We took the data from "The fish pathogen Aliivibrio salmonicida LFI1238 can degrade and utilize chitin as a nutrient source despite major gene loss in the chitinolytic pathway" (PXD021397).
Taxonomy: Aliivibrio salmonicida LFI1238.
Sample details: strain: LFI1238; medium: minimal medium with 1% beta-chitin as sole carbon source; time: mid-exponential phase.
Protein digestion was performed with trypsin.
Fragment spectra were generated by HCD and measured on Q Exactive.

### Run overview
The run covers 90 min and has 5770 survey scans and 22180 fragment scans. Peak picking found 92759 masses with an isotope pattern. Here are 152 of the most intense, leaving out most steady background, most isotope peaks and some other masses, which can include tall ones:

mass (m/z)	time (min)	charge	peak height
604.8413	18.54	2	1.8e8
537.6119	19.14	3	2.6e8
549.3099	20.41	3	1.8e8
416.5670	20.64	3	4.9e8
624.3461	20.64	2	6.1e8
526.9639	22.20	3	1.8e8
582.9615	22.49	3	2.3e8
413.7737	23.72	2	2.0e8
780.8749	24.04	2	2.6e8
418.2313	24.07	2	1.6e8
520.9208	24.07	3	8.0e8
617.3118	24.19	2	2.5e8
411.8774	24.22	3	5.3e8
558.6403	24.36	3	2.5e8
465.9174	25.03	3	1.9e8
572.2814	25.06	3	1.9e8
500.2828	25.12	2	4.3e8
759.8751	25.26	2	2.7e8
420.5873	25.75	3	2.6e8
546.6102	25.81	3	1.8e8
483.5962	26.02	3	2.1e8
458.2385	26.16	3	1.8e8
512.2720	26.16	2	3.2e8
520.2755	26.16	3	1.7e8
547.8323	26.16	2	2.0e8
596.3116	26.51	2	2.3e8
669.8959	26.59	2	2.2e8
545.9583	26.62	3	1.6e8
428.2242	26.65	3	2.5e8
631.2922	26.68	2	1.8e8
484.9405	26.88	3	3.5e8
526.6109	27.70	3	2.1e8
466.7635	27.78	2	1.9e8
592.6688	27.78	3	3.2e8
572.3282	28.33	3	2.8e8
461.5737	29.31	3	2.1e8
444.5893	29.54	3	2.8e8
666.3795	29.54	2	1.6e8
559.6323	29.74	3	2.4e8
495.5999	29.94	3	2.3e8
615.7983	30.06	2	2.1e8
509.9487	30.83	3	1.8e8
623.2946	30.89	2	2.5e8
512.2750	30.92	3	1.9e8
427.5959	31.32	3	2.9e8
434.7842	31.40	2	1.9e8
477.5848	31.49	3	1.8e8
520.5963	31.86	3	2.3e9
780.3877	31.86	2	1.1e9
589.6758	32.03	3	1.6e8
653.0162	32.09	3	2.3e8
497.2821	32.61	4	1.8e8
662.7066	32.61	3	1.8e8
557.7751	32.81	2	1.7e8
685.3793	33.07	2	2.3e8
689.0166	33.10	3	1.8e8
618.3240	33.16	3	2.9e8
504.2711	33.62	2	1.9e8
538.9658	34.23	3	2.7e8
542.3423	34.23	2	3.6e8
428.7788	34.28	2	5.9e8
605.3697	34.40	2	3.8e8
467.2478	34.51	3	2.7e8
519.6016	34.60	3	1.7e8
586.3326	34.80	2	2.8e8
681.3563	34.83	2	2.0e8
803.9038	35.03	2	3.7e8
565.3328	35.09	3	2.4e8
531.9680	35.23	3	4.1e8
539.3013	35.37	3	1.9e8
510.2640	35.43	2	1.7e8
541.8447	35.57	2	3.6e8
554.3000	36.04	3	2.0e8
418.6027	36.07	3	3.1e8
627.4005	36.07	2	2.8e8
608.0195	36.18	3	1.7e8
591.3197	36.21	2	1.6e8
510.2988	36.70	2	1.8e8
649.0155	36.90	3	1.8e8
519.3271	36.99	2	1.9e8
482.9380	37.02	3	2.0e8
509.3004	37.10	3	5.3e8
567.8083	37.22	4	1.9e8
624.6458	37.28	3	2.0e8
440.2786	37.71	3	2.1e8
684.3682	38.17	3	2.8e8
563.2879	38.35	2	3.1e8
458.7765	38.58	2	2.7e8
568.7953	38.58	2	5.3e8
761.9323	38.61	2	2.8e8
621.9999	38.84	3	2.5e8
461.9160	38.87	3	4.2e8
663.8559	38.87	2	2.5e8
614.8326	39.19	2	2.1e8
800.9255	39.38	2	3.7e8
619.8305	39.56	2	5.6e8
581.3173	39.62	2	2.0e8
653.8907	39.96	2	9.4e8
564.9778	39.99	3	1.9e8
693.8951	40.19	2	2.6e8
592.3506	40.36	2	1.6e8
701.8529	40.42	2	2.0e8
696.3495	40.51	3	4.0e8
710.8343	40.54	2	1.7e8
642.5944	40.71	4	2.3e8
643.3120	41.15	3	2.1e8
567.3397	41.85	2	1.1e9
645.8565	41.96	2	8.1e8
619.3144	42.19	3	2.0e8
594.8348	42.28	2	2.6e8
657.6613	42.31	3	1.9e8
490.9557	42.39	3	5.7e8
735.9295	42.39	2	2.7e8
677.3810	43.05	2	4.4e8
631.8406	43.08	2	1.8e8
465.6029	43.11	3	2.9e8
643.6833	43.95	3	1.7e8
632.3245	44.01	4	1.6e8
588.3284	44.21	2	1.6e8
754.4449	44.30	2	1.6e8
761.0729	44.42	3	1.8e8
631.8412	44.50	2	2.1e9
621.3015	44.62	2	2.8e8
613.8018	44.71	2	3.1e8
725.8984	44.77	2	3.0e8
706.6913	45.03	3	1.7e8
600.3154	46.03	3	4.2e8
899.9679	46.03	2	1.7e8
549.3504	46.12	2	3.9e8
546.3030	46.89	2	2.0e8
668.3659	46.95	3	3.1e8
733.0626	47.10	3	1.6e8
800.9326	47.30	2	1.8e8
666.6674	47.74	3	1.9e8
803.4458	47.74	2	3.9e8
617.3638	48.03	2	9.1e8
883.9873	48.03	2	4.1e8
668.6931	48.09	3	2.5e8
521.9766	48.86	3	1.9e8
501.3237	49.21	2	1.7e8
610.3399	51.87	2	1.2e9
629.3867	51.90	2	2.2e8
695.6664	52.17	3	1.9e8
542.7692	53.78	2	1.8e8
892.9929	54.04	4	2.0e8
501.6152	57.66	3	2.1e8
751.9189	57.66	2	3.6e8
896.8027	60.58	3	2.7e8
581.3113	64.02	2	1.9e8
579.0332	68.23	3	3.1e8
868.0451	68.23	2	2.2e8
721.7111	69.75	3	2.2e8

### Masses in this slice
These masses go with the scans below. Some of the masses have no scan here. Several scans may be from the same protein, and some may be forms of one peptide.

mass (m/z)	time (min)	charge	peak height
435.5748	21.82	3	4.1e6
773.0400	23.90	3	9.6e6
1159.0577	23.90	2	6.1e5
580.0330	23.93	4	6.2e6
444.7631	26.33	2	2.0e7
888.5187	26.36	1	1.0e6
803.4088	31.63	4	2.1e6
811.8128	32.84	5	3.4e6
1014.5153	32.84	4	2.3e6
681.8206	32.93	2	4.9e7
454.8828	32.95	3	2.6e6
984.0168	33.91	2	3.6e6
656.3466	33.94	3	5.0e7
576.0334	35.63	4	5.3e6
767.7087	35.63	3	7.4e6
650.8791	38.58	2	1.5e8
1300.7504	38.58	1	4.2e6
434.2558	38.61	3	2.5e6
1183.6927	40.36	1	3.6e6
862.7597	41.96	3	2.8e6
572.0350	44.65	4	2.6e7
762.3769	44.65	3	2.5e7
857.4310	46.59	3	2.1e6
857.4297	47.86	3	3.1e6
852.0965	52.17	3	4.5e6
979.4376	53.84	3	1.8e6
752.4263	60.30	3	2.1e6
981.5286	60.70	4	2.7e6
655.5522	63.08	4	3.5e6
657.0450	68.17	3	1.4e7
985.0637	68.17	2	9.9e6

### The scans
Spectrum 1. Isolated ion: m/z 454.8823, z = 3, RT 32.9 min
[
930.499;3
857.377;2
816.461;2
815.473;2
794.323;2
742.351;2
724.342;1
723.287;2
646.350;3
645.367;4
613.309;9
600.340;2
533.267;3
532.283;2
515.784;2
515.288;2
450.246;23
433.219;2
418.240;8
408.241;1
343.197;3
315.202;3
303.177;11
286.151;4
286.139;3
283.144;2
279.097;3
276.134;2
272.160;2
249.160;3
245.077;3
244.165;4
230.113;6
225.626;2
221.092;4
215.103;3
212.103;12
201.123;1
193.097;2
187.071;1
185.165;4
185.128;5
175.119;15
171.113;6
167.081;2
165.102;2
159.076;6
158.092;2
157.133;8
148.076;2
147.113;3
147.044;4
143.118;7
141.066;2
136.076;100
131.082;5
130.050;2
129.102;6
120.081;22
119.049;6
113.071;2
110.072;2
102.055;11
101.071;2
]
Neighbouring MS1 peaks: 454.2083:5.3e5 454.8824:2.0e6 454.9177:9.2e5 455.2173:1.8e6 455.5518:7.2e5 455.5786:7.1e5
Ion assignments: 101.071 immonium Q | 102.055 immonium E | 120.081 immonium F | 131.082 a_2 | 136.076 immonium Y | 141.066 b_2-H2O | 157.133 int(AL-CO) | 158.092 y_1-NH3 | 159.076 b_2 | 175.119 y_1 | 185.128 int(AL) | 212.103 b_3-H2O | 225.626 y_3^2 | 230.113 b_3 | 245.077 int(DE) | 272.160 int(SAL) | 276.134 int(FQ) | 279.097 int(YD) | 286.151 y_2-NH3 | 303.177 y_2 | 315.202 a_4 | 343.197 b_4 | 433.219 y_3-NH3 | 450.246 y_3 | 613.309 y_4 | 724.342 y_5-H2O | 742.351 y_5 | 857.377 y_6
Candidate peptides:
1. ASALYDEYFQR (confident, 99%)
Source protein: Putrescine-binding periplasmic protein (potD, B6ELV1)
Likely co-fragmented peptide: YGLVDAVLNKRD (3+, m/z 454.92): 221.092 b_2 | 418.240 y_3 | 532.283 y_4 | 645.367 y_5 | 815.473 y_7 | 930.499 y_8

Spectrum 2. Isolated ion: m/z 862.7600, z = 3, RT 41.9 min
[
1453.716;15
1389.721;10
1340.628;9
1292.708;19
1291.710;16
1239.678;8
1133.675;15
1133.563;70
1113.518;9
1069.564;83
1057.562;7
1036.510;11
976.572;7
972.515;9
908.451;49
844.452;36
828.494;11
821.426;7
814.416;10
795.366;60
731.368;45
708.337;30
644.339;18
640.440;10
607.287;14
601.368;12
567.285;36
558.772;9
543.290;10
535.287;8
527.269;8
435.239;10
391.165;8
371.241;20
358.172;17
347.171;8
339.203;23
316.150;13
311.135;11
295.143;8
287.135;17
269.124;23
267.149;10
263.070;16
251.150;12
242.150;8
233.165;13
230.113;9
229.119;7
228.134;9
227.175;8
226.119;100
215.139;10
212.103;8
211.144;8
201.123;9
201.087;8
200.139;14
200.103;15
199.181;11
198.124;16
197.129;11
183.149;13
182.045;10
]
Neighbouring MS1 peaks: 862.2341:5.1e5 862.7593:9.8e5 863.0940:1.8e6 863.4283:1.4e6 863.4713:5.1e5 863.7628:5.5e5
Ion assignments: 269.124 b_3-H2O | 287.135 b_3 | 295.143 y_5-H2O^2 | 339.203 int(IPQ) | 347.171 int(AQF) | 358.172 b_4 | 371.241 y_3-CH4SO | 391.165 int(M(+15.99)DK) | 435.239 y_3 | 535.287 y_10-CH4SO^2 | 543.290 y_5-CH4SO | 558.772 y_10-NH3^2 | 567.285 y_10^2 | 607.287 y_5 | 644.339 y_6-CH4SO | 708.337 y_6 | 731.368 y_7-CH4SO | 795.366 y_7 | 844.452 y_8-CH4SO | 908.451 y_8 | 972.515 y_9-CH4SO | 1036.510 y_9 | 1069.564 y_10-CH4SO | 1133.563 y_10 | 1239.678 y_12-CH4SO | 1340.628 b_12 | 1389.721 b_13-CH4SO | 1453.716 b_13
Candidate peptides:
1. GTQAQFIM(+15.99)DKFGIPQISTGDM(+15.99)LR (probable, 90%)
Source protein: Adenylate kinase (adk, B6EHK0)

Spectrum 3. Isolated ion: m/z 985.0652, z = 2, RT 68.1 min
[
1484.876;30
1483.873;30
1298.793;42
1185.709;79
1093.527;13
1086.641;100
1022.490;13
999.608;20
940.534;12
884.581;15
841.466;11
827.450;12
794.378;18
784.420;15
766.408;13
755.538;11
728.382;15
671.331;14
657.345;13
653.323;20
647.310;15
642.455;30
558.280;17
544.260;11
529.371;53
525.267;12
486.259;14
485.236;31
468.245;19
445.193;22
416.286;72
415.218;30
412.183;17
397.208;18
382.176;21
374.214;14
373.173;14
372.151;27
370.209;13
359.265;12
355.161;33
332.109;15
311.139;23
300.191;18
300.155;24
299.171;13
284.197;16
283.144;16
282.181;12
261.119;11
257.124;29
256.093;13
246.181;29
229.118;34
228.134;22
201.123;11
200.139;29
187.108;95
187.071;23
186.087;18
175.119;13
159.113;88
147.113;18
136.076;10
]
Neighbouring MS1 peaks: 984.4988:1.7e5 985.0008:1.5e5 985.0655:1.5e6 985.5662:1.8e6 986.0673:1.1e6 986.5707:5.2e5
Ion assignments: 147.113 y_1 | 159.113 a_2 | 186.087 int(GQ) | 187.071 int(DA) | 187.108 b_2 | 201.123 int(ID-CO) | 229.118 int(ID) | 246.181 y_2 | 257.124 int(AGQ) | 282.181 b_3-H2O | 284.197 int(ILG) | 299.171 int(GQL) | 300.155 int(IDA) | 300.191 b_3 | 332.109 int(SDE) | 359.265 y_3 | 370.209 int(AGQL) | 372.151 int(DAGQ) | 397.208 b_4-H2O | 415.218 b_4 | 416.286 y_4 | 445.193 int(SDEI) | 468.245 b_5-H2O | 486.259 b_5 | 525.267 b_6-H2O | 529.371 y_5 | 642.455 y_6 | 653.323 b_7-H2O | 671.331 b_7 | 755.538 y_7 | 766.408 b_8-H2O | 784.420 b_8 | 884.581 y_8 | 999.608 y_9 | 1086.641 y_10 | 1185.709 y_11 | 1298.793 y_12 | 1483.873 y_14 | 1484.876 y_14 iso1
Candidate peptides:
1. SVIDAGQLVSDEIILGLVK (confident, 99%)
Source protein: Adenylate kinase (adk, B6EHK0)

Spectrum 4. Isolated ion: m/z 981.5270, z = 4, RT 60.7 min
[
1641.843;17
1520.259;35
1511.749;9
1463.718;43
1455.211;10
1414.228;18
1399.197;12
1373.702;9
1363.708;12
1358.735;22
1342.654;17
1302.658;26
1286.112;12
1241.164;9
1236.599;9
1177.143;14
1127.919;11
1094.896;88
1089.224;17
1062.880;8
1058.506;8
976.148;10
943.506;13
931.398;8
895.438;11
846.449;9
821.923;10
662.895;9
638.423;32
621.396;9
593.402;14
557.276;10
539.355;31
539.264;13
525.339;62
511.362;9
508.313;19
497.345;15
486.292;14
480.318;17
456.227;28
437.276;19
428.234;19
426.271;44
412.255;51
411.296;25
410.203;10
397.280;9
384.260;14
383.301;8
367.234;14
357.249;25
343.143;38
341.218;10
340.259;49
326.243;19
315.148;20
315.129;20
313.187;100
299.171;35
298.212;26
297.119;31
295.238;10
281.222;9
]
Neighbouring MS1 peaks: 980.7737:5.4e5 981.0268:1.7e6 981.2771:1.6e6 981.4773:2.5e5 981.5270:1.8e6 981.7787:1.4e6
Ion assignments: none
Candidate peptides: unknown

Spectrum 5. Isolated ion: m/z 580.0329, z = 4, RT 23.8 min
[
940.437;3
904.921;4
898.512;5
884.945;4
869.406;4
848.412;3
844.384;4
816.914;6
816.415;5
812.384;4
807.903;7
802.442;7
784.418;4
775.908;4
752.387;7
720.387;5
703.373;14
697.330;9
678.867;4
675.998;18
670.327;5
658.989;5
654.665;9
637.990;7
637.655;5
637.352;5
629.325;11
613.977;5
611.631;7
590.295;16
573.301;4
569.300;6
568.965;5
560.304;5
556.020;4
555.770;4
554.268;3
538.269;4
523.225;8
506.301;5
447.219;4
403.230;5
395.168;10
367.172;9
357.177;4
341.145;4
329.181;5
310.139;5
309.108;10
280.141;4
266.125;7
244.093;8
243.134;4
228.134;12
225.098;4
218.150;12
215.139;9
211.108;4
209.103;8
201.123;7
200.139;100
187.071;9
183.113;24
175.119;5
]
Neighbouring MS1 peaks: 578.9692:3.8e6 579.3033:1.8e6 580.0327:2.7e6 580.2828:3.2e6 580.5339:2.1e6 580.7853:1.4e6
Ion assignments: 200.139 a_2 | 201.123 y_2-NH3 | 211.108 b_2-NH3 | 218.150 y_2 | 228.134 b_2 | 280.141 int(AAH) | 341.145 int(PEN) | 395.168 int(DAAH) | 403.230 y_4 | 506.301 y_9^2 | 523.225 int(M(+15.99)DFL) | 611.631 y_15^3 | 629.325 y_6 | 637.352 y_11^2 | 658.989 y_17^3 | 697.330 y_18^3 | 816.415 y_14-CH4SO^2 | 816.914 y_14-CH4SO^2 iso1 | 848.412 y_14^2 | 898.512 y_8
Candidate peptides:
1. NIDAAHQM(+15.99)M(+15.99)DFLLRPENAAK (confident, 99%)
Source protein: Putrescine-binding periplasmic protein (potD, B6ELV1)
Likely co-fragmented peptide: AGDLVIDNSVR (2+, m/z 579.81): 175.119 y_1 | 244.093 b_3 | 357.177 b_4 | 703.373 y_6 | 802.442 y_7

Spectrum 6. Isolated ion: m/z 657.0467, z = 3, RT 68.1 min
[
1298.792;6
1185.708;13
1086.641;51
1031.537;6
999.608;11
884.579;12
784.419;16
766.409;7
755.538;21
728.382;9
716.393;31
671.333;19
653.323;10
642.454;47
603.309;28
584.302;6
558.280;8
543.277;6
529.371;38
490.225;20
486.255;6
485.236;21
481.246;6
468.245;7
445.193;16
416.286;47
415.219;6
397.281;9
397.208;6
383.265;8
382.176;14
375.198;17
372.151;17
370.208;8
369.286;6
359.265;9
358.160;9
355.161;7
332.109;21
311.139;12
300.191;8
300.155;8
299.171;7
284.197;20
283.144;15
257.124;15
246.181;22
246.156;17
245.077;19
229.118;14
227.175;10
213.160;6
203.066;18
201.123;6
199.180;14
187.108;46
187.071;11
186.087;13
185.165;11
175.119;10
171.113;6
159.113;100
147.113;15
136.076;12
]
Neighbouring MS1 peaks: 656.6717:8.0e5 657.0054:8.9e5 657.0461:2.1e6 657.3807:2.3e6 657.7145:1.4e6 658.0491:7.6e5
The same neutral mass as scan 3, in a different charge state and at about the same time. Recurring here: that scan's y_5, y_6, y_7, y_8, y_9, y_10, y_11 and y_12.
Ion assignments: 147.113 y_1 | 159.113 a_2 | 171.113 int(LG) | 185.165 int(VI-CO) | 186.087 int(GQ) | 187.071 int(DA) | 187.108 b_2 | 199.180 int(II-CO) | 201.123 int(ID-CO) | 203.066 int(SD) | 213.160 int(VI) | 227.175 int(II) | 229.118 int(ID) | 245.077 int(DE) | 246.181 y_2 | 257.124 int(AGQ) | 284.197 int(ILG) | 299.171 int(GQL) | 300.155 int(IDA) | 300.191 b_3 | 332.109 int(SDE) | 358.160 int(DEI) | 359.265 y_3 | 370.208 int(AGQL) | 372.151 int(DAGQ) | 383.265 int(LGLV) | 397.208 b_4-H2O | 397.281 int(IILG) | 415.219 b_4 | 416.286 y_4 | 445.193 int(SDEI) | 468.245 b_5-H2O | 486.255 b_5 | 529.371 y_5 | 543.277 b_6 | 642.454 y_6 | 653.323 b_7-H2O | 671.333 b_7 | 755.538 y_7 | 766.409 b_8-H2O | 784.419 b_8 | 884.579 y_8 | 999.608 y_9 | 1086.641 y_10 | 1185.708 y_11 | 1298.792 y_12
Candidate peptides:
1. SVIDAGQLVSDEIILGLVK (confident, 99%)
Source protein: Adenylate kinase (adk, B6EHK0)

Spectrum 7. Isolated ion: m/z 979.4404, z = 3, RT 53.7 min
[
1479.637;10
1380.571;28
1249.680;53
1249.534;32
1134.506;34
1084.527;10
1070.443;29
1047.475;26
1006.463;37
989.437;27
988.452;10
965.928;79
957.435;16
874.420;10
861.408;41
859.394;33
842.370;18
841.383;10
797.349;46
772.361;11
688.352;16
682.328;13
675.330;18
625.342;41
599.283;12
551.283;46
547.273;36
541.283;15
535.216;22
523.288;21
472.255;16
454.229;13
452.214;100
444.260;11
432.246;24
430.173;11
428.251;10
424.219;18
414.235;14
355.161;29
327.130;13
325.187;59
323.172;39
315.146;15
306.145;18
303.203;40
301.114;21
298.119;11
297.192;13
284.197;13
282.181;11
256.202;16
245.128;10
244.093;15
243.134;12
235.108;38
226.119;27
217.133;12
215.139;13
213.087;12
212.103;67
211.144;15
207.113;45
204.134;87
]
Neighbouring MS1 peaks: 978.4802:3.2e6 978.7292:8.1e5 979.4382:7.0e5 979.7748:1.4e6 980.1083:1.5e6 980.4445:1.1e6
Ion assignments: 204.134 y_2 | 207.113 a_2 | 212.103 int(PN) | 213.087 int(DP) | 217.133 int(FP-CO) | 226.119 int(PQ) | 235.108 b_2 | 244.093 int(QD) | 245.128 int(FP) | 301.114 int(AND) | 303.203 y_3 | 306.145 b_3 | 315.146 int(WQ) | 323.172 int(PPQ) | 325.187 int(PNI) | 327.130 int(NDP) | 355.161 int(PQE) | 414.235 y_4-H2O | 430.173 int(WQD) | 432.246 y_4 | 452.214 int(PPQE) | 454.229 int(PQEV) | 472.255 int(PNIF) | 535.216 b_5 | 547.273 y_5 | 551.283 int(PPQEV) | 675.330 y_6 | 841.383 b_8-H2O | 842.370 b_8-NH3 | 859.394 b_8 | 861.408 y_7 | 965.928 y_17^2 | 988.452 b_9-H2O | 989.437 b_9-NH3 | 1006.463 b_9 | 1047.475 y_9 | 1134.506 y_10 | 1249.534 y_11 | 1380.571 y_12 | 1479.637 y_13
Candidate peptides:
1. SFANDPNIFPPQEVMDSGEWQDEVGK (confident, 99%)
Source protein: Putrescine-binding periplasmic protein (potD, B6ELV1)

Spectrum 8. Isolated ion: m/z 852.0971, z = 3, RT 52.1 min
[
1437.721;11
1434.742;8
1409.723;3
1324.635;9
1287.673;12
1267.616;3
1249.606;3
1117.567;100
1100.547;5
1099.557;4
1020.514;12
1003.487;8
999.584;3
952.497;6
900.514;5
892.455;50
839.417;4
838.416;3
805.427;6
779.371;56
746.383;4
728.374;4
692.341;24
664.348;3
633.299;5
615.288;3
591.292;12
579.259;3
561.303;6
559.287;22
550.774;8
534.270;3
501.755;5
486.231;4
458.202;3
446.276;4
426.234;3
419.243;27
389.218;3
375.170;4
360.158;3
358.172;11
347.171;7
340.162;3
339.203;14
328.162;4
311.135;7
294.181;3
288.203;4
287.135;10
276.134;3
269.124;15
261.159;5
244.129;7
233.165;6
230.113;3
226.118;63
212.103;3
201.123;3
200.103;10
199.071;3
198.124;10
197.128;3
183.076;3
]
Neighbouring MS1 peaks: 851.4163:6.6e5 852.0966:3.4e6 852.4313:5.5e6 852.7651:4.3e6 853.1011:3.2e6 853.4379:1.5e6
Ion assignments: 198.124 int(PQ-CO) | 200.103 int(QA) | 201.123 int(IS) | 212.103 int(TQ-H2O) | 226.118 int(PQ) | 230.113 int(TQ) | 233.165 int(FI-CO) | 244.129 int(DK) | 261.159 int(FI) | 269.124 b_3-H2O | 276.134 int(QF) | 287.135 b_3 | 288.203 y_2 | 328.162 int(QAQ) | 339.203 int(IPQ) | 340.162 b_4-H2O | 347.171 int(AQF) | 358.172 b_4 | 360.158 int(IMD) | 375.170 int(MDK) | 389.218 int(QFI) | 419.243 y_3 | 426.234 int(PQIS) | 446.276 int(KFGI) | 486.231 b_5 | 501.755 y_9-H2O^2 | 534.270 y_4 | 550.774 y_10-NH3^2 | 559.287 y_10^2 | 591.292 y_5 | 615.288 b_6-H2O | 633.299 b_6 | 692.341 y_6 | 728.374 b_7-H2O | 746.383 b_7 | 779.371 y_7 | 892.455 y_8 | 952.497 y_17-H2O^2 | 1003.487 y_9-NH3 | 1020.514 y_9 | 1099.557 y_10-H2O | 1100.547 y_10-NH3 | 1117.567 y_10 | 1249.606 b_11-H2O | 1267.616 b_11 | 1287.673 y_12 | 1324.635 b_12 | 1409.723 a_13 | 1434.742 y_13 | 1437.721 b_13
Candidate peptides:
1. GTQAQFIMDKFGIPQISTGDMLR (confident, 99%)
Source protein: Adenylate kinase (adk, B6EHK0)

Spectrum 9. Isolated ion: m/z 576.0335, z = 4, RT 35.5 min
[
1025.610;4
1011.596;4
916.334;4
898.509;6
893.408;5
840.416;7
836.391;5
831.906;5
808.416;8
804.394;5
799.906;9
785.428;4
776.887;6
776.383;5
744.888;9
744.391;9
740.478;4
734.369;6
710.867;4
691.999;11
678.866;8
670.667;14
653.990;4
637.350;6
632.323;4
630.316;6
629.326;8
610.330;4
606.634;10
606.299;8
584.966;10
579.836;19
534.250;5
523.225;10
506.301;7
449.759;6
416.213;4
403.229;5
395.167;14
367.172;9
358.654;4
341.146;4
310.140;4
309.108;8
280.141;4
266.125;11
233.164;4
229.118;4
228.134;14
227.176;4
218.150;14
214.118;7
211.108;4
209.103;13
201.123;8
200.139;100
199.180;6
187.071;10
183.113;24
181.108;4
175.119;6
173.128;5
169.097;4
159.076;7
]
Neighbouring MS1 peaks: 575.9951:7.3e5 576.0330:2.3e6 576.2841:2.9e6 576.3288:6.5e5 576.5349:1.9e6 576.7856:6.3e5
Relative to scan 5, the neutral mass is about 16.00 Da lighter. The peaks in common include scan 5's b_2, y_2, y_4, y_6, y_8, y_9^2 and y_11^2. Shifted by that mass, divided by the ion's charge: scan 5's y_14^2 to 840.416, y_15^3 to 606.299, y_18^3 to 691.999.
Ion assignments: 159.076 int(DA-CO) | 181.108 int(AH-CO) | 187.071 int(DA) | 199.180 int(LL-CO) | 200.139 a_2 | 201.123 y_2-NH3 | 209.103 int(AH) | 211.108 b_2-NH3 | 218.150 y_2 | 227.176 int(LL) | 228.134 b_2 | 229.118 int(ID) | 266.125 int(HQ) | 280.141 int(AAH) | 341.146 int(PEN) | 395.167 int(DAAH) | 403.229 y_4 | 449.759 y_8^2 | 506.301 y_9^2 | 523.225 int(M(+15.99)DFL) | 579.836 y_10^2 | 606.299 y_15^3 | 606.634 y_15^3 iso1 | 629.326 y_6 | 637.350 y_11^2 | 678.866 y_12-CH4SO^2 | 691.999 y_18^3 | 710.867 y_12^2 | 744.391 y_13-CH4SO^2 | 744.888 y_13-CH4SO^2 iso1 | 776.383 y_13^2 | 776.887 y_13^2 iso1 | 785.428 y_7 | 808.416 y_14-CH4SO^2 | 831.906 y_14-NH3^2 | 840.416 y_14^2 | 898.509 y_8 | 1011.596 y_9
Candidate peptides:
1. NIDAAHQMM(+15.99)DFLLRPENAAK (probable, 90%)
2. NIDAAHQM(+15.99)MDFLLRPENAAK (unlikely, 5%)
The site of the modification is ambiguous.
Source protein: Putrescine-binding periplasmic protein (potD, B6ELV1)

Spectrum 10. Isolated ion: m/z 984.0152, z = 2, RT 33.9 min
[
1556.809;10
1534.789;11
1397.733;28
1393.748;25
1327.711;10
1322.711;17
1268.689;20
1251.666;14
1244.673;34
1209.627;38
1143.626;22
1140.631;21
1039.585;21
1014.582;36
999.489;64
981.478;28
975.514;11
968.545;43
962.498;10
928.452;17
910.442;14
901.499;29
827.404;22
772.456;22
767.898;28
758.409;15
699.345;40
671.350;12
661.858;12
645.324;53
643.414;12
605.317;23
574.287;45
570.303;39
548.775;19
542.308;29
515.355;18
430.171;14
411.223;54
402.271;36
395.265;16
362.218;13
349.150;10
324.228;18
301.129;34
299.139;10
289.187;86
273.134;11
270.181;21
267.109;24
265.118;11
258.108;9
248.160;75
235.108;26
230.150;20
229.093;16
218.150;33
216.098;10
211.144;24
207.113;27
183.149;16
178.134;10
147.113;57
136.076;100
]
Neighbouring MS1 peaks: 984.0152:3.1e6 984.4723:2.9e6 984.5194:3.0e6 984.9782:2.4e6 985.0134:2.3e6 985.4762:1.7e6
Ion assignments: 136.076 immonium Y | 147.113 y_1 | 183.149 int(PL-CO) | 211.144 int(PL) | 230.150 y_2-H2O | 248.160 y_2 | 258.108 int(EQ) | 265.118 int(YT) | 267.109 int(HE) | 270.181 b_3 | 273.134 int(YH-CO) | 301.129 int(YH) | 324.228 int(PLI) | 395.265 int(APLI) | 411.223 y_3 | 430.171 int(YHE) | 542.308 a_5 | 548.775 b_10^2 | 570.303 b_5 | 574.287 y_4 | 605.317 b_11^2 | 645.324 y_5 | 661.858 b_12^2 | 671.350 a_6 | 699.345 b_6 | 758.409 y_6 | 767.898 y_13^2 | 827.404 b_7 | 910.442 b_8-H2O | 928.452 b_8 | 968.545 y_8 | 981.478 b_9-H2O | 999.489 b_9 | 1039.585 y_9 | 1140.631 y_10 | 1209.627 b_11 | 1251.666 y_11-NH3 | 1268.689 y_11 | 1322.711 b_12 | 1393.748 b_13 | 1397.733 y_12 | 1534.789 y_13 | 1556.809 b_14
Candidate peptides:
1. LGVYHEQTAPLIAYYTK (confident, 99%)
Source protein: Adenylate kinase (adk, B6EHK0)
Likely co-fragmented peptide: YANNNM(+15.99)TELEEQLIAAK (2+, m/z 984.47): 218.150 y_2 | 235.108 b_2 | 289.187 y_3 | 349.150 b_3 | 402.271 y_4 | 515.355 y_5 | 643.414 y_6 | 772.456 y_7 | 901.499 y_8 | 1014.582 y_9 | 1143.626 y_10 | 1244.673 y_11

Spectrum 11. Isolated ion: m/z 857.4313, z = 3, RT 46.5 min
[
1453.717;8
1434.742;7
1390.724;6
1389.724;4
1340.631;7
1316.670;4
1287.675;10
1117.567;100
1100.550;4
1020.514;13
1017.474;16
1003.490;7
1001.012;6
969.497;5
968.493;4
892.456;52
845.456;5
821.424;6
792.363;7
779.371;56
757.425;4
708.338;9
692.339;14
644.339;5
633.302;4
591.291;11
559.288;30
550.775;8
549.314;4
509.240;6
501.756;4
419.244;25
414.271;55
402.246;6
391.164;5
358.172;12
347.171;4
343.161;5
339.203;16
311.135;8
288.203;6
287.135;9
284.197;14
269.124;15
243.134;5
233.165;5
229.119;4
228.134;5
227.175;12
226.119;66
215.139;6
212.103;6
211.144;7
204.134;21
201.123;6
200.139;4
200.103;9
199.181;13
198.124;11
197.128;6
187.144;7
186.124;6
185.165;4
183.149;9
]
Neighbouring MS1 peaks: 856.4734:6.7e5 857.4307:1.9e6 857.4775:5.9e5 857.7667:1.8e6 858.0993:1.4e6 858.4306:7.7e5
Compared with scan 2, this peptide measures about 15.99 Da lighter. Shared peaks include scan 2's b_3, b_4, b_12 and b_13. Shifted by that mass: that scan's y_3 to 419.244, y_5 to 591.291, y_6 to 692.339, y_7 to 779.371, y_8 to 892.456.
Ion assignments: 183.149 int(IP-CO) | 198.124 int(PQ-CO) | 200.103 int(QA) | 201.123 int(IS) | 211.144 int(IP) | 226.119 int(PQ) | 269.124 b_3-H2O | 287.135 b_3 | 288.203 y_2 | 339.203 int(IPQ) | 347.171 int(AQF) | 358.172 b_4 | 391.164 int(M(+15.99)DK) | 419.244 y_3 | 501.756 y_9-H2O^2 | 550.775 y_10-NH3^2 | 559.288 y_10^2 | 591.291 y_5 | 633.302 b_6 | 644.339 y_12^2 | 692.339 y_6 | 779.371 y_7 | 892.456 y_8 | 969.497 y_17^2 | 1003.490 y_9-NH3 | 1020.514 y_9 | 1100.550 y_10-NH3 | 1117.567 y_10 | 1287.675 y_12 | 1340.631 b_12 | 1389.724 b_13-CH4SO | 1390.724 b_13-CH4SO iso1 | 1434.742 y_13 | 1453.717 b_13
Candidate peptides:
1. GTQAQFIM(+15.99)DKFGIPQISTGDMLR (confident, 99%)
Source protein: Adenylate kinase (adk, B6EHK0)

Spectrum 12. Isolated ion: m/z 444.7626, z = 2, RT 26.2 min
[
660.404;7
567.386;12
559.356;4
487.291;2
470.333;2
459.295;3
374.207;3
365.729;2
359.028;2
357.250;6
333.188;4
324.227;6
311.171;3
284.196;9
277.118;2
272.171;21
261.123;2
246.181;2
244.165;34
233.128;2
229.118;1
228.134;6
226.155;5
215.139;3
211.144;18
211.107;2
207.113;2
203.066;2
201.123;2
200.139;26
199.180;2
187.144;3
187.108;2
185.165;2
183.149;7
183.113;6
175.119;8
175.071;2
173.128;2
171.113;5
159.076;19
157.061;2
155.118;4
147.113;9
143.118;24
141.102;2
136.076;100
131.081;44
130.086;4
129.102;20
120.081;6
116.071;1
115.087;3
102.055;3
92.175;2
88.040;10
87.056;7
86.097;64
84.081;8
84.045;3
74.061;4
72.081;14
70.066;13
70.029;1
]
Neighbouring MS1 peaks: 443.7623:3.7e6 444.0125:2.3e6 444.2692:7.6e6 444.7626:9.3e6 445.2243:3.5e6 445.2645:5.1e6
Ion assignments: 70.066 immonium P | 84.081 immonium K-NH3 | 86.097 immonium L/I | 129.102 y_1-H2O | 130.086 y_1-NH3 | 131.081 a_2 | 136.076 immonium Y | 147.113 y_1 | 159.076 b_2 | 183.149 int(PL-CO) | 211.144 int(PL) | 226.155 y_2-H2O | 233.128 int(YP-CO) | 244.165 y_2 | 261.123 int(YP) | 284.196 y_5^2 | 324.227 int(PLL) | 357.250 y_3 | 365.729 y_6^2 | 374.207 int(YPL) | 470.333 y_4 | 487.291 int(YPLL) | 567.386 y_5
Candidate peptides:
1. SAYPLLPK (confident, 99%)
Source protein: Putrescine-binding periplasmic protein (potD, B6ELV1)

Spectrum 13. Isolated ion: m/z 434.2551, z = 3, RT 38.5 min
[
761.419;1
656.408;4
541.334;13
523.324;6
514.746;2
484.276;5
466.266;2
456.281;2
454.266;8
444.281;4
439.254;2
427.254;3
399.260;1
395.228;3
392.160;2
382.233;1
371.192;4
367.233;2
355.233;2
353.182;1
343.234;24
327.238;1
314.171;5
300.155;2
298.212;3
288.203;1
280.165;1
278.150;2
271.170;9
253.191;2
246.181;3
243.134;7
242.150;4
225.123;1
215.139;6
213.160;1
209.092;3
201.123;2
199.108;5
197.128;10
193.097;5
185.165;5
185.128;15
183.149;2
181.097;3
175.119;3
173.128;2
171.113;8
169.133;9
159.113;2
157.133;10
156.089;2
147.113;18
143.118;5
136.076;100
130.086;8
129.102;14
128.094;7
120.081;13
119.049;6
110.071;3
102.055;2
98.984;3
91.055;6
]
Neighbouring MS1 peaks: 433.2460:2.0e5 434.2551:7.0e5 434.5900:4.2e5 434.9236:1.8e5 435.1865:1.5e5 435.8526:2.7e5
Ion assignments: 102.055 immonium E | 129.102 y_1-H2O | 130.086 y_1-NH3 | 136.076 immonium Y | 143.118 int(IG-CO) | 147.113 y_1 | 157.133 a_2 | 169.133 int(PV-CO) | 171.113 int(IG) | 181.097 int(PT-H2O) | 185.128 b_2 | 197.128 int(PV) | 199.108 int(PT) | 215.139 int(LE-CO) | 225.123 int(LE-H2O) | 243.134 int(LE) | 246.181 y_2 | 271.170 y_5^2 | 298.212 b_3 | 300.155 int(EIG) | 314.171 int(ALE) | 343.234 y_3 | 395.228 int(PTPV) | 399.260 a_4 | 427.254 b_4 | 444.281 y_4 | 523.324 y_5-H2O | 541.334 y_5 | 761.419 y_7
Candidate peptides:
1. IALEIGYPTPVK (confident, 99%)
Source protein: Putrescine-binding periplasmic protein (potD, B6ELV1)

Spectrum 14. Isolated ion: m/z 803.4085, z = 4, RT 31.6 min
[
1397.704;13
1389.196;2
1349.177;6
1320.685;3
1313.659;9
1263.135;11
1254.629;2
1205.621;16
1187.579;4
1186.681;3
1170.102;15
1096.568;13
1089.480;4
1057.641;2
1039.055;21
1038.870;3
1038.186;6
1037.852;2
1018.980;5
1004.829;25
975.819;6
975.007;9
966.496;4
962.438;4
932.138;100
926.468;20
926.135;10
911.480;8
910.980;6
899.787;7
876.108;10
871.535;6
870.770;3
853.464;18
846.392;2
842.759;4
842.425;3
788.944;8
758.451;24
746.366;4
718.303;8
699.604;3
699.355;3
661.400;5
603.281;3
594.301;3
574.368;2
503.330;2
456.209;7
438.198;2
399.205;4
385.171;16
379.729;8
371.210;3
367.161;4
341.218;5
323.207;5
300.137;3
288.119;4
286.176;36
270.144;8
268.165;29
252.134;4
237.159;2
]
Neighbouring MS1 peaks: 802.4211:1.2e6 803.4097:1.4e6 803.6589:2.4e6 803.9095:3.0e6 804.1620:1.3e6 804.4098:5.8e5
Ion assignments: none
Candidate peptides: no confident match

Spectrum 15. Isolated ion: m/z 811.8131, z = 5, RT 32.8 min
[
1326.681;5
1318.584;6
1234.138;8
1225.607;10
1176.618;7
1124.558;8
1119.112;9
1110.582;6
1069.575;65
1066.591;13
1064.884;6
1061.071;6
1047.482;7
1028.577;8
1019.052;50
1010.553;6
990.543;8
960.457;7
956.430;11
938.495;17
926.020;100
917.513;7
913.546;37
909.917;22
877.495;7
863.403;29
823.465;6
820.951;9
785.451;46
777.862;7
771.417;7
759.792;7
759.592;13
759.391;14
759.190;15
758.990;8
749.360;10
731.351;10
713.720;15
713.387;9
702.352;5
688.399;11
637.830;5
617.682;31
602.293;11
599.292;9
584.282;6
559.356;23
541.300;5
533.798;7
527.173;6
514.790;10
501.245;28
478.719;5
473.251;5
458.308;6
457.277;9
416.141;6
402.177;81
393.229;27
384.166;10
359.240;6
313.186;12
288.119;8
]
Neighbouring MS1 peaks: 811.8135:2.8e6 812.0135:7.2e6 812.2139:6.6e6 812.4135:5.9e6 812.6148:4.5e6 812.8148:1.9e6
Ion assignments: 288.119 int(TGE) | 313.186 int(PSK) | 359.240 y_3 | 384.166 b_3-H2O | 393.229 y_7^2 | 402.177 b_3 | 416.141 int(GQDD) | 457.277 y_8^2 | 458.308 y_4 | 473.251 a_4 | 501.245 b_4 | 514.790 y_9^2 | 541.300 int(PSKVE) | 559.356 y_5 | 584.282 b_5-H2O | 602.293 b_5 | 617.682 y_16^3 | 637.830 b_11^2 | 688.399 y_6 | 702.352 b_12^2 | 713.387 y_19^3 | 713.720 y_19^3 iso1 | 731.351 b_6-H2O | 749.360 b_6 | 758.990 y_34^5 | 759.190 y_34^5 iso1 | 759.391 y_34^5 iso2 | 759.592 y_34^5 iso3 | 771.417 y_13^2 | 785.451 y_7 | 820.951 y_14^2 | 863.403 b_7 | 877.495 y_15^2 | 909.917 b_16^2 | 913.546 y_8 | 917.513 y_16-NH3^2 | 926.020 y_16^2 | 960.457 b_8 | 990.543 y_17^2 | 1010.553 y_9-H2O | 1019.052 y_18^2 | 1028.577 y_9 | 1047.482 b_9 | 1061.071 y_19-NH3^2 | 1064.884 y_29^3 | 1069.575 y_19^2 | 1119.112 y_20^2 | 1176.618 y_21^2 | 1234.138 y_22^2 | 1326.681 y_24^2
Candidate peptides:
1. TYHVTFNPSKVEGQDDVTGEPLVIREDDKPETVLAR (confident, 99%)
Source protein: Adenylate kinase (adk, B6EHK0)

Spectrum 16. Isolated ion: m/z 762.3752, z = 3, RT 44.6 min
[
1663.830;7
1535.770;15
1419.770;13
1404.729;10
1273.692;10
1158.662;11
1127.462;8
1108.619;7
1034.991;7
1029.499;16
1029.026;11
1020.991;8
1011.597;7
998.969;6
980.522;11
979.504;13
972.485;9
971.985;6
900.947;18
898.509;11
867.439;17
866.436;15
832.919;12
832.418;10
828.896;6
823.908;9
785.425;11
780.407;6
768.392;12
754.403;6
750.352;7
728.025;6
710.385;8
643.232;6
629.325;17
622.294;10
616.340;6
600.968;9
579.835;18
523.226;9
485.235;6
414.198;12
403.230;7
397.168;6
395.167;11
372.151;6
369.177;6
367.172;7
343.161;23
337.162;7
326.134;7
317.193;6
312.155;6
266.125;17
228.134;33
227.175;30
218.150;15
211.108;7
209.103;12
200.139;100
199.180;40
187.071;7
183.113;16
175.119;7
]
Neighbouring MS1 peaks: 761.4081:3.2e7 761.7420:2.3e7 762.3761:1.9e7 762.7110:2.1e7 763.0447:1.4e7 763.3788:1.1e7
Against scan 9, this peptide measures about 16.00 Da lighter. Shared peaks include scan 9's b_2, y_2, y_4, y_6, y_7, y_8, y_9 and y_10^2. Moved by the same mass, divided by the ion's charge: scan 9's y_13^2 to 768.392, y_14^2 to 832.418.
Ion assignments: 187.071 int(DA) | 199.180 int(LL-CO) | 200.139 a_2 | 209.103 int(AH) | 211.108 b_2-NH3 | 218.150 y_2 | 227.175 int(LL) | 228.134 b_2 | 266.125 int(HQ) | 326.134 b_3-NH3 | 337.162 int(AHQ) | 343.161 b_3 | 395.167 int(DAAH) | 397.168 b_4-NH3 | 403.230 y_4 | 414.198 b_4 | 485.235 b_5 | 579.835 y_10^2 | 622.294 b_6 | 629.325 y_6 | 750.352 b_7 | 768.392 y_13^2 | 785.425 y_7 | 823.908 y_14-NH3^2 | 828.896 b_14^2 | 832.418 y_14^2 | 832.919 y_14^2 iso1 | 898.509 y_8 | 900.947 y_15^2 | 971.985 y_17^2 | 972.485 y_17^2 iso1 | 998.969 b_17^2 | 1011.597 y_9 | 1020.991 y_18-NH3^2 | 1029.499 y_18^2 | 1127.462 b_10 | 1158.662 y_10 | 1273.692 y_11 | 1404.729 y_12 | 1535.770 y_13 | 1663.830 y_14
Candidate peptides:
1. NIDAAHQMMDFLLRPENAAK (confident, 99%)
Source protein: Putrescine-binding periplasmic protein (potD, B6ELV1)

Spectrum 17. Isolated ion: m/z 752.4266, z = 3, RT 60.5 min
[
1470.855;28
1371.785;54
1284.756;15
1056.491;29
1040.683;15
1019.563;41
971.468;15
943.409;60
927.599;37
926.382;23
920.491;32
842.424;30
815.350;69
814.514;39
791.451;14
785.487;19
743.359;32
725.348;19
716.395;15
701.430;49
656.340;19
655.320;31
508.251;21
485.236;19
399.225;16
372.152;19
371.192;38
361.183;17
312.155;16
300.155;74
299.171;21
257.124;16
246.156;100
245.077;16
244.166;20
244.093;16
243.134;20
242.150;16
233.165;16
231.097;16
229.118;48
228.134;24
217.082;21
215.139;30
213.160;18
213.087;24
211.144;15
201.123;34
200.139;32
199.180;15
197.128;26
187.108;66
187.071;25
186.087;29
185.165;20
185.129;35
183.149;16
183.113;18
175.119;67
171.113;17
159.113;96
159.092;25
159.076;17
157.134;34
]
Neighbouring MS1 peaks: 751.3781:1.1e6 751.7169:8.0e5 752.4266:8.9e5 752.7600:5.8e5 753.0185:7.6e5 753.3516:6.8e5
Ion assignments: 159.113 a_2 | 175.119 y_1 | 187.108 b_2 | 244.093 int(DAG) | 257.124 int(AGQ) | 299.171 int(GQL) | 300.155 int(IDA) | 372.152 int(DAGQ) | 399.225 int(VIDA) | 701.430 y_6 | 814.514 y_7 | 927.599 y_8 | 1040.683 y_9 | 1284.756 y_11 | 1371.785 y_12 | 1470.855 y_13
Candidate peptides:
1. SVIDAGQLVSDEIILGLVKER with an M+1 precursor (probable, 90%)
Source protein: Adenylate kinase (adk, B6EHK0)

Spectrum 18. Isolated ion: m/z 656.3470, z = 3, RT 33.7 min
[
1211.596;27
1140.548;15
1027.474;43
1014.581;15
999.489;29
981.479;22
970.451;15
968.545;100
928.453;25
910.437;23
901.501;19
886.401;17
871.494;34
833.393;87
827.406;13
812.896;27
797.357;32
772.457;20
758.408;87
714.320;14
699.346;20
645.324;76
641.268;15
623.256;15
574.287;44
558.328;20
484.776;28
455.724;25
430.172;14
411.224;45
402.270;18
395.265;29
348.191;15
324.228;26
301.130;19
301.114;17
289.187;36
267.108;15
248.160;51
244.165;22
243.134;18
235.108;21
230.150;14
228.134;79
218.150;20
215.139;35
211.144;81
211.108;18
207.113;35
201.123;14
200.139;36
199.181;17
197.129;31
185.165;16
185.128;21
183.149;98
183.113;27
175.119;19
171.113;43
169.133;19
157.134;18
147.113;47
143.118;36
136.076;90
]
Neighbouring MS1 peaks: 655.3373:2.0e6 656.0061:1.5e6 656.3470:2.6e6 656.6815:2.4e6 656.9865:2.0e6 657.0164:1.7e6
Same neutral mass as scan 10, at another charge and at about the same time. Shared peaks include scan 10's b_9, y_1, y_2, y_3, y_4, y_5, y_6 and y_8.
Ion assignments: 136.076 immonium Y | 143.118 a_2 | 147.113 y_1 | 157.134 int(IA-CO) | 171.113 b_2 | 183.149 int(PL-CO) | 185.128 int(IA) | 211.144 int(PL) | 230.150 y_2-H2O | 248.160 y_2 | 267.108 int(HE) | 301.130 int(YH) | 324.228 int(PLI) | 348.191 int(IAY) | 395.265 int(APLI) | 411.224 y_3 | 430.172 int(YHE) | 455.724 b_8-H2O^2 | 484.776 y_8^2 | 558.328 int(PLIAY) | 574.287 y_4 | 645.324 y_5 | 699.346 b_6 | 758.408 y_6 | 827.406 b_7 | 871.494 y_7 | 910.437 b_8-H2O | 928.453 b_8 | 968.545 y_8 | 981.479 b_9-H2O | 999.489 b_9
Candidate peptides:
1. LGVYHEQTAPLIAYYTK (confident, 99%)
Source protein: Adenylate kinase (adk, B6EHK0)
Likely co-fragmented peptide: YANNNM(+15.99)TELEEQLIAAK (3+, m/z 656.65): 218.150 y_2 | 235.108 b_2 | 289.187 y_3 | 402.270 y_4 | 772.457 y_7 | 901.501 y_8 | 1014.581 y_9

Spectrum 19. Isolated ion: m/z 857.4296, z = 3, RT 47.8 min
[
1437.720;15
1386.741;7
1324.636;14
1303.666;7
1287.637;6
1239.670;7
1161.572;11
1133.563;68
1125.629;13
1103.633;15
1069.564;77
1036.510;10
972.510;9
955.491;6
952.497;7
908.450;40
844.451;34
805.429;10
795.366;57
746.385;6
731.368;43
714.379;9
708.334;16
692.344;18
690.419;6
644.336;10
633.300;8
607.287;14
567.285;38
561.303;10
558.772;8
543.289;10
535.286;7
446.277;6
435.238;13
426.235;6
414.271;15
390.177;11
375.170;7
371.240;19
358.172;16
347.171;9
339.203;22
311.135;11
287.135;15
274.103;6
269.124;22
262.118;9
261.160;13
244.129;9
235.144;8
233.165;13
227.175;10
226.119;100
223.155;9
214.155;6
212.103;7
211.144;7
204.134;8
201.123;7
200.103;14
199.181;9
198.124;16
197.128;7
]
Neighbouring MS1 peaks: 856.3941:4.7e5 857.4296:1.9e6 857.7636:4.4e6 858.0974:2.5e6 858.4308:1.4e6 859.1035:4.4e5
Same precursor as scan 11. A modification may sit on another residue here, which would move the fragments between the two sites. Recurring here: that scan's b_3, b_4 and b_6.
Ion assignments: 269.124 b_3-H2O | 274.103 int(TGD) | 287.135 b_3 | 339.203 int(IPQ) | 347.171 int(AQF) | 358.172 b_4 | 371.240 y_3-CH4SO | 375.170 int(MDK) | 426.235 int(PQIS) | 435.238 y_3 | 446.277 int(KFGI) | 535.286 y_10-CH4SO^2 | 543.289 y_5-CH4SO | 558.772 y_10-NH3^2 | 567.285 y_10^2 | 607.287 y_5 | 633.300 b_6 | 644.336 y_6-CH4SO | 708.334 y_6 | 731.368 y_7-CH4SO | 746.385 b_7 | 795.366 y_7 | 844.451 y_8-CH4SO | 908.450 y_8 | 972.510 y_9-CH4SO | 1036.510 y_9 | 1069.564 y_10-CH4SO | 1133.563 y_10 | 1239.670 y_12-CH4SO | 1303.666 y_12 | 1324.636 b_12 | 1386.741 y_13-CH4SO | 1437.720 b_13
Candidate peptides:
1. GTQAQFIMDKFGIPQISTGDM(+15.99)LR (confident, 99%)
Source protein: Adenylate kinase (adk, B6EHK0)

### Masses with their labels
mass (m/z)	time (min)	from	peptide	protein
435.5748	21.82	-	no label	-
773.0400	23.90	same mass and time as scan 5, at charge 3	NIDAAHQM(+15.99)M(+15.99)DFLLRPENAAK	potD
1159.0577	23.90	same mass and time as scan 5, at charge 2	NIDAAHQM(+15.99)M(+15.99)DFLLRPENAAK	potD
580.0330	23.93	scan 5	NIDAAHQM(+15.99)M(+15.99)DFLLRPENAAK	potD
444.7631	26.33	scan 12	SAYPLLPK	potD
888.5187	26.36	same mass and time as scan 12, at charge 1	SAYPLLPK	potD
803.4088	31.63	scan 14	no label	-
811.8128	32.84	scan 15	TYHVTFNPSKVEGQDDVTGEPLVIREDDKPETVLAR	adk
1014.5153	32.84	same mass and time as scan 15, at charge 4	TYHVTFNPSKVEGQDDVTGEPLVIREDDKPETVLAR	adk
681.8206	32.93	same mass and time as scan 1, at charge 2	ASALYDEYFQR	potD
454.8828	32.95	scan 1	ASALYDEYFQR	potD
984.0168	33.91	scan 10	LGVYHEQTAPLIAYYTK	adk
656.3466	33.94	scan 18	LGVYHEQTAPLIAYYTK	adk
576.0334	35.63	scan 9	NIDAAHQMM(+15.99)DFLLRPENAAK (site uncertain)	potD
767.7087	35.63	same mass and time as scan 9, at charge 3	NIDAAHQMM(+15.99)DFLLRPENAAK (site uncertain)	potD
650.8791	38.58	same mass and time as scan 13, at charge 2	IALEIGYPTPVK	potD
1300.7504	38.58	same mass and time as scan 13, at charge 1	IALEIGYPTPVK	potD
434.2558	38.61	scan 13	IALEIGYPTPVK	potD
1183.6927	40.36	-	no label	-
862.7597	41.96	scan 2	GTQAQFIM(+15.99)DKFGIPQISTGDM(+15.99)LR	adk
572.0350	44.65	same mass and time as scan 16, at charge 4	NIDAAHQMMDFLLRPENAAK	potD
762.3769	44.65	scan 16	NIDAAHQMMDFLLRPENAAK	potD
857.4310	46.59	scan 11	GTQAQFIM(+15.99)DKFGIPQISTGDMLR	adk
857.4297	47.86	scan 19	GTQAQFIMDKFGIPQISTGDM(+15.99)LR	adk
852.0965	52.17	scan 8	GTQAQFIMDKFGIPQISTGDMLR	adk
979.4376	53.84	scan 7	SFANDPNIFPPQEVMDSGEWQDEVGK	potD
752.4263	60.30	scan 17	SVIDAGQLVSDEIILGLVKER with an M+1 precursor	adk
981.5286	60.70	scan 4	no label	-
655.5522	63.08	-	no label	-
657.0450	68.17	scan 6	SVIDAGQLVSDEIILGLVK	adk
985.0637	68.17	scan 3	SVIDAGQLVSDEIILGLVK	adk

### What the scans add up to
- Scans 1, 5, 7, 9, 12, 13 and 16: 5 peptides of Putrescine-binding periplasmic protein (potD, B6ELV1). These scans cover residues 266-342 of its 347 residues.
- Scans 2, 3, 6, 8, 10, 11, 15, 17, 18 and 19: 5 peptides of Adenylate kinase (adk, B6EHK0). These scans cover residues 14-36, 52-72 and 133-185 of its 215 residues.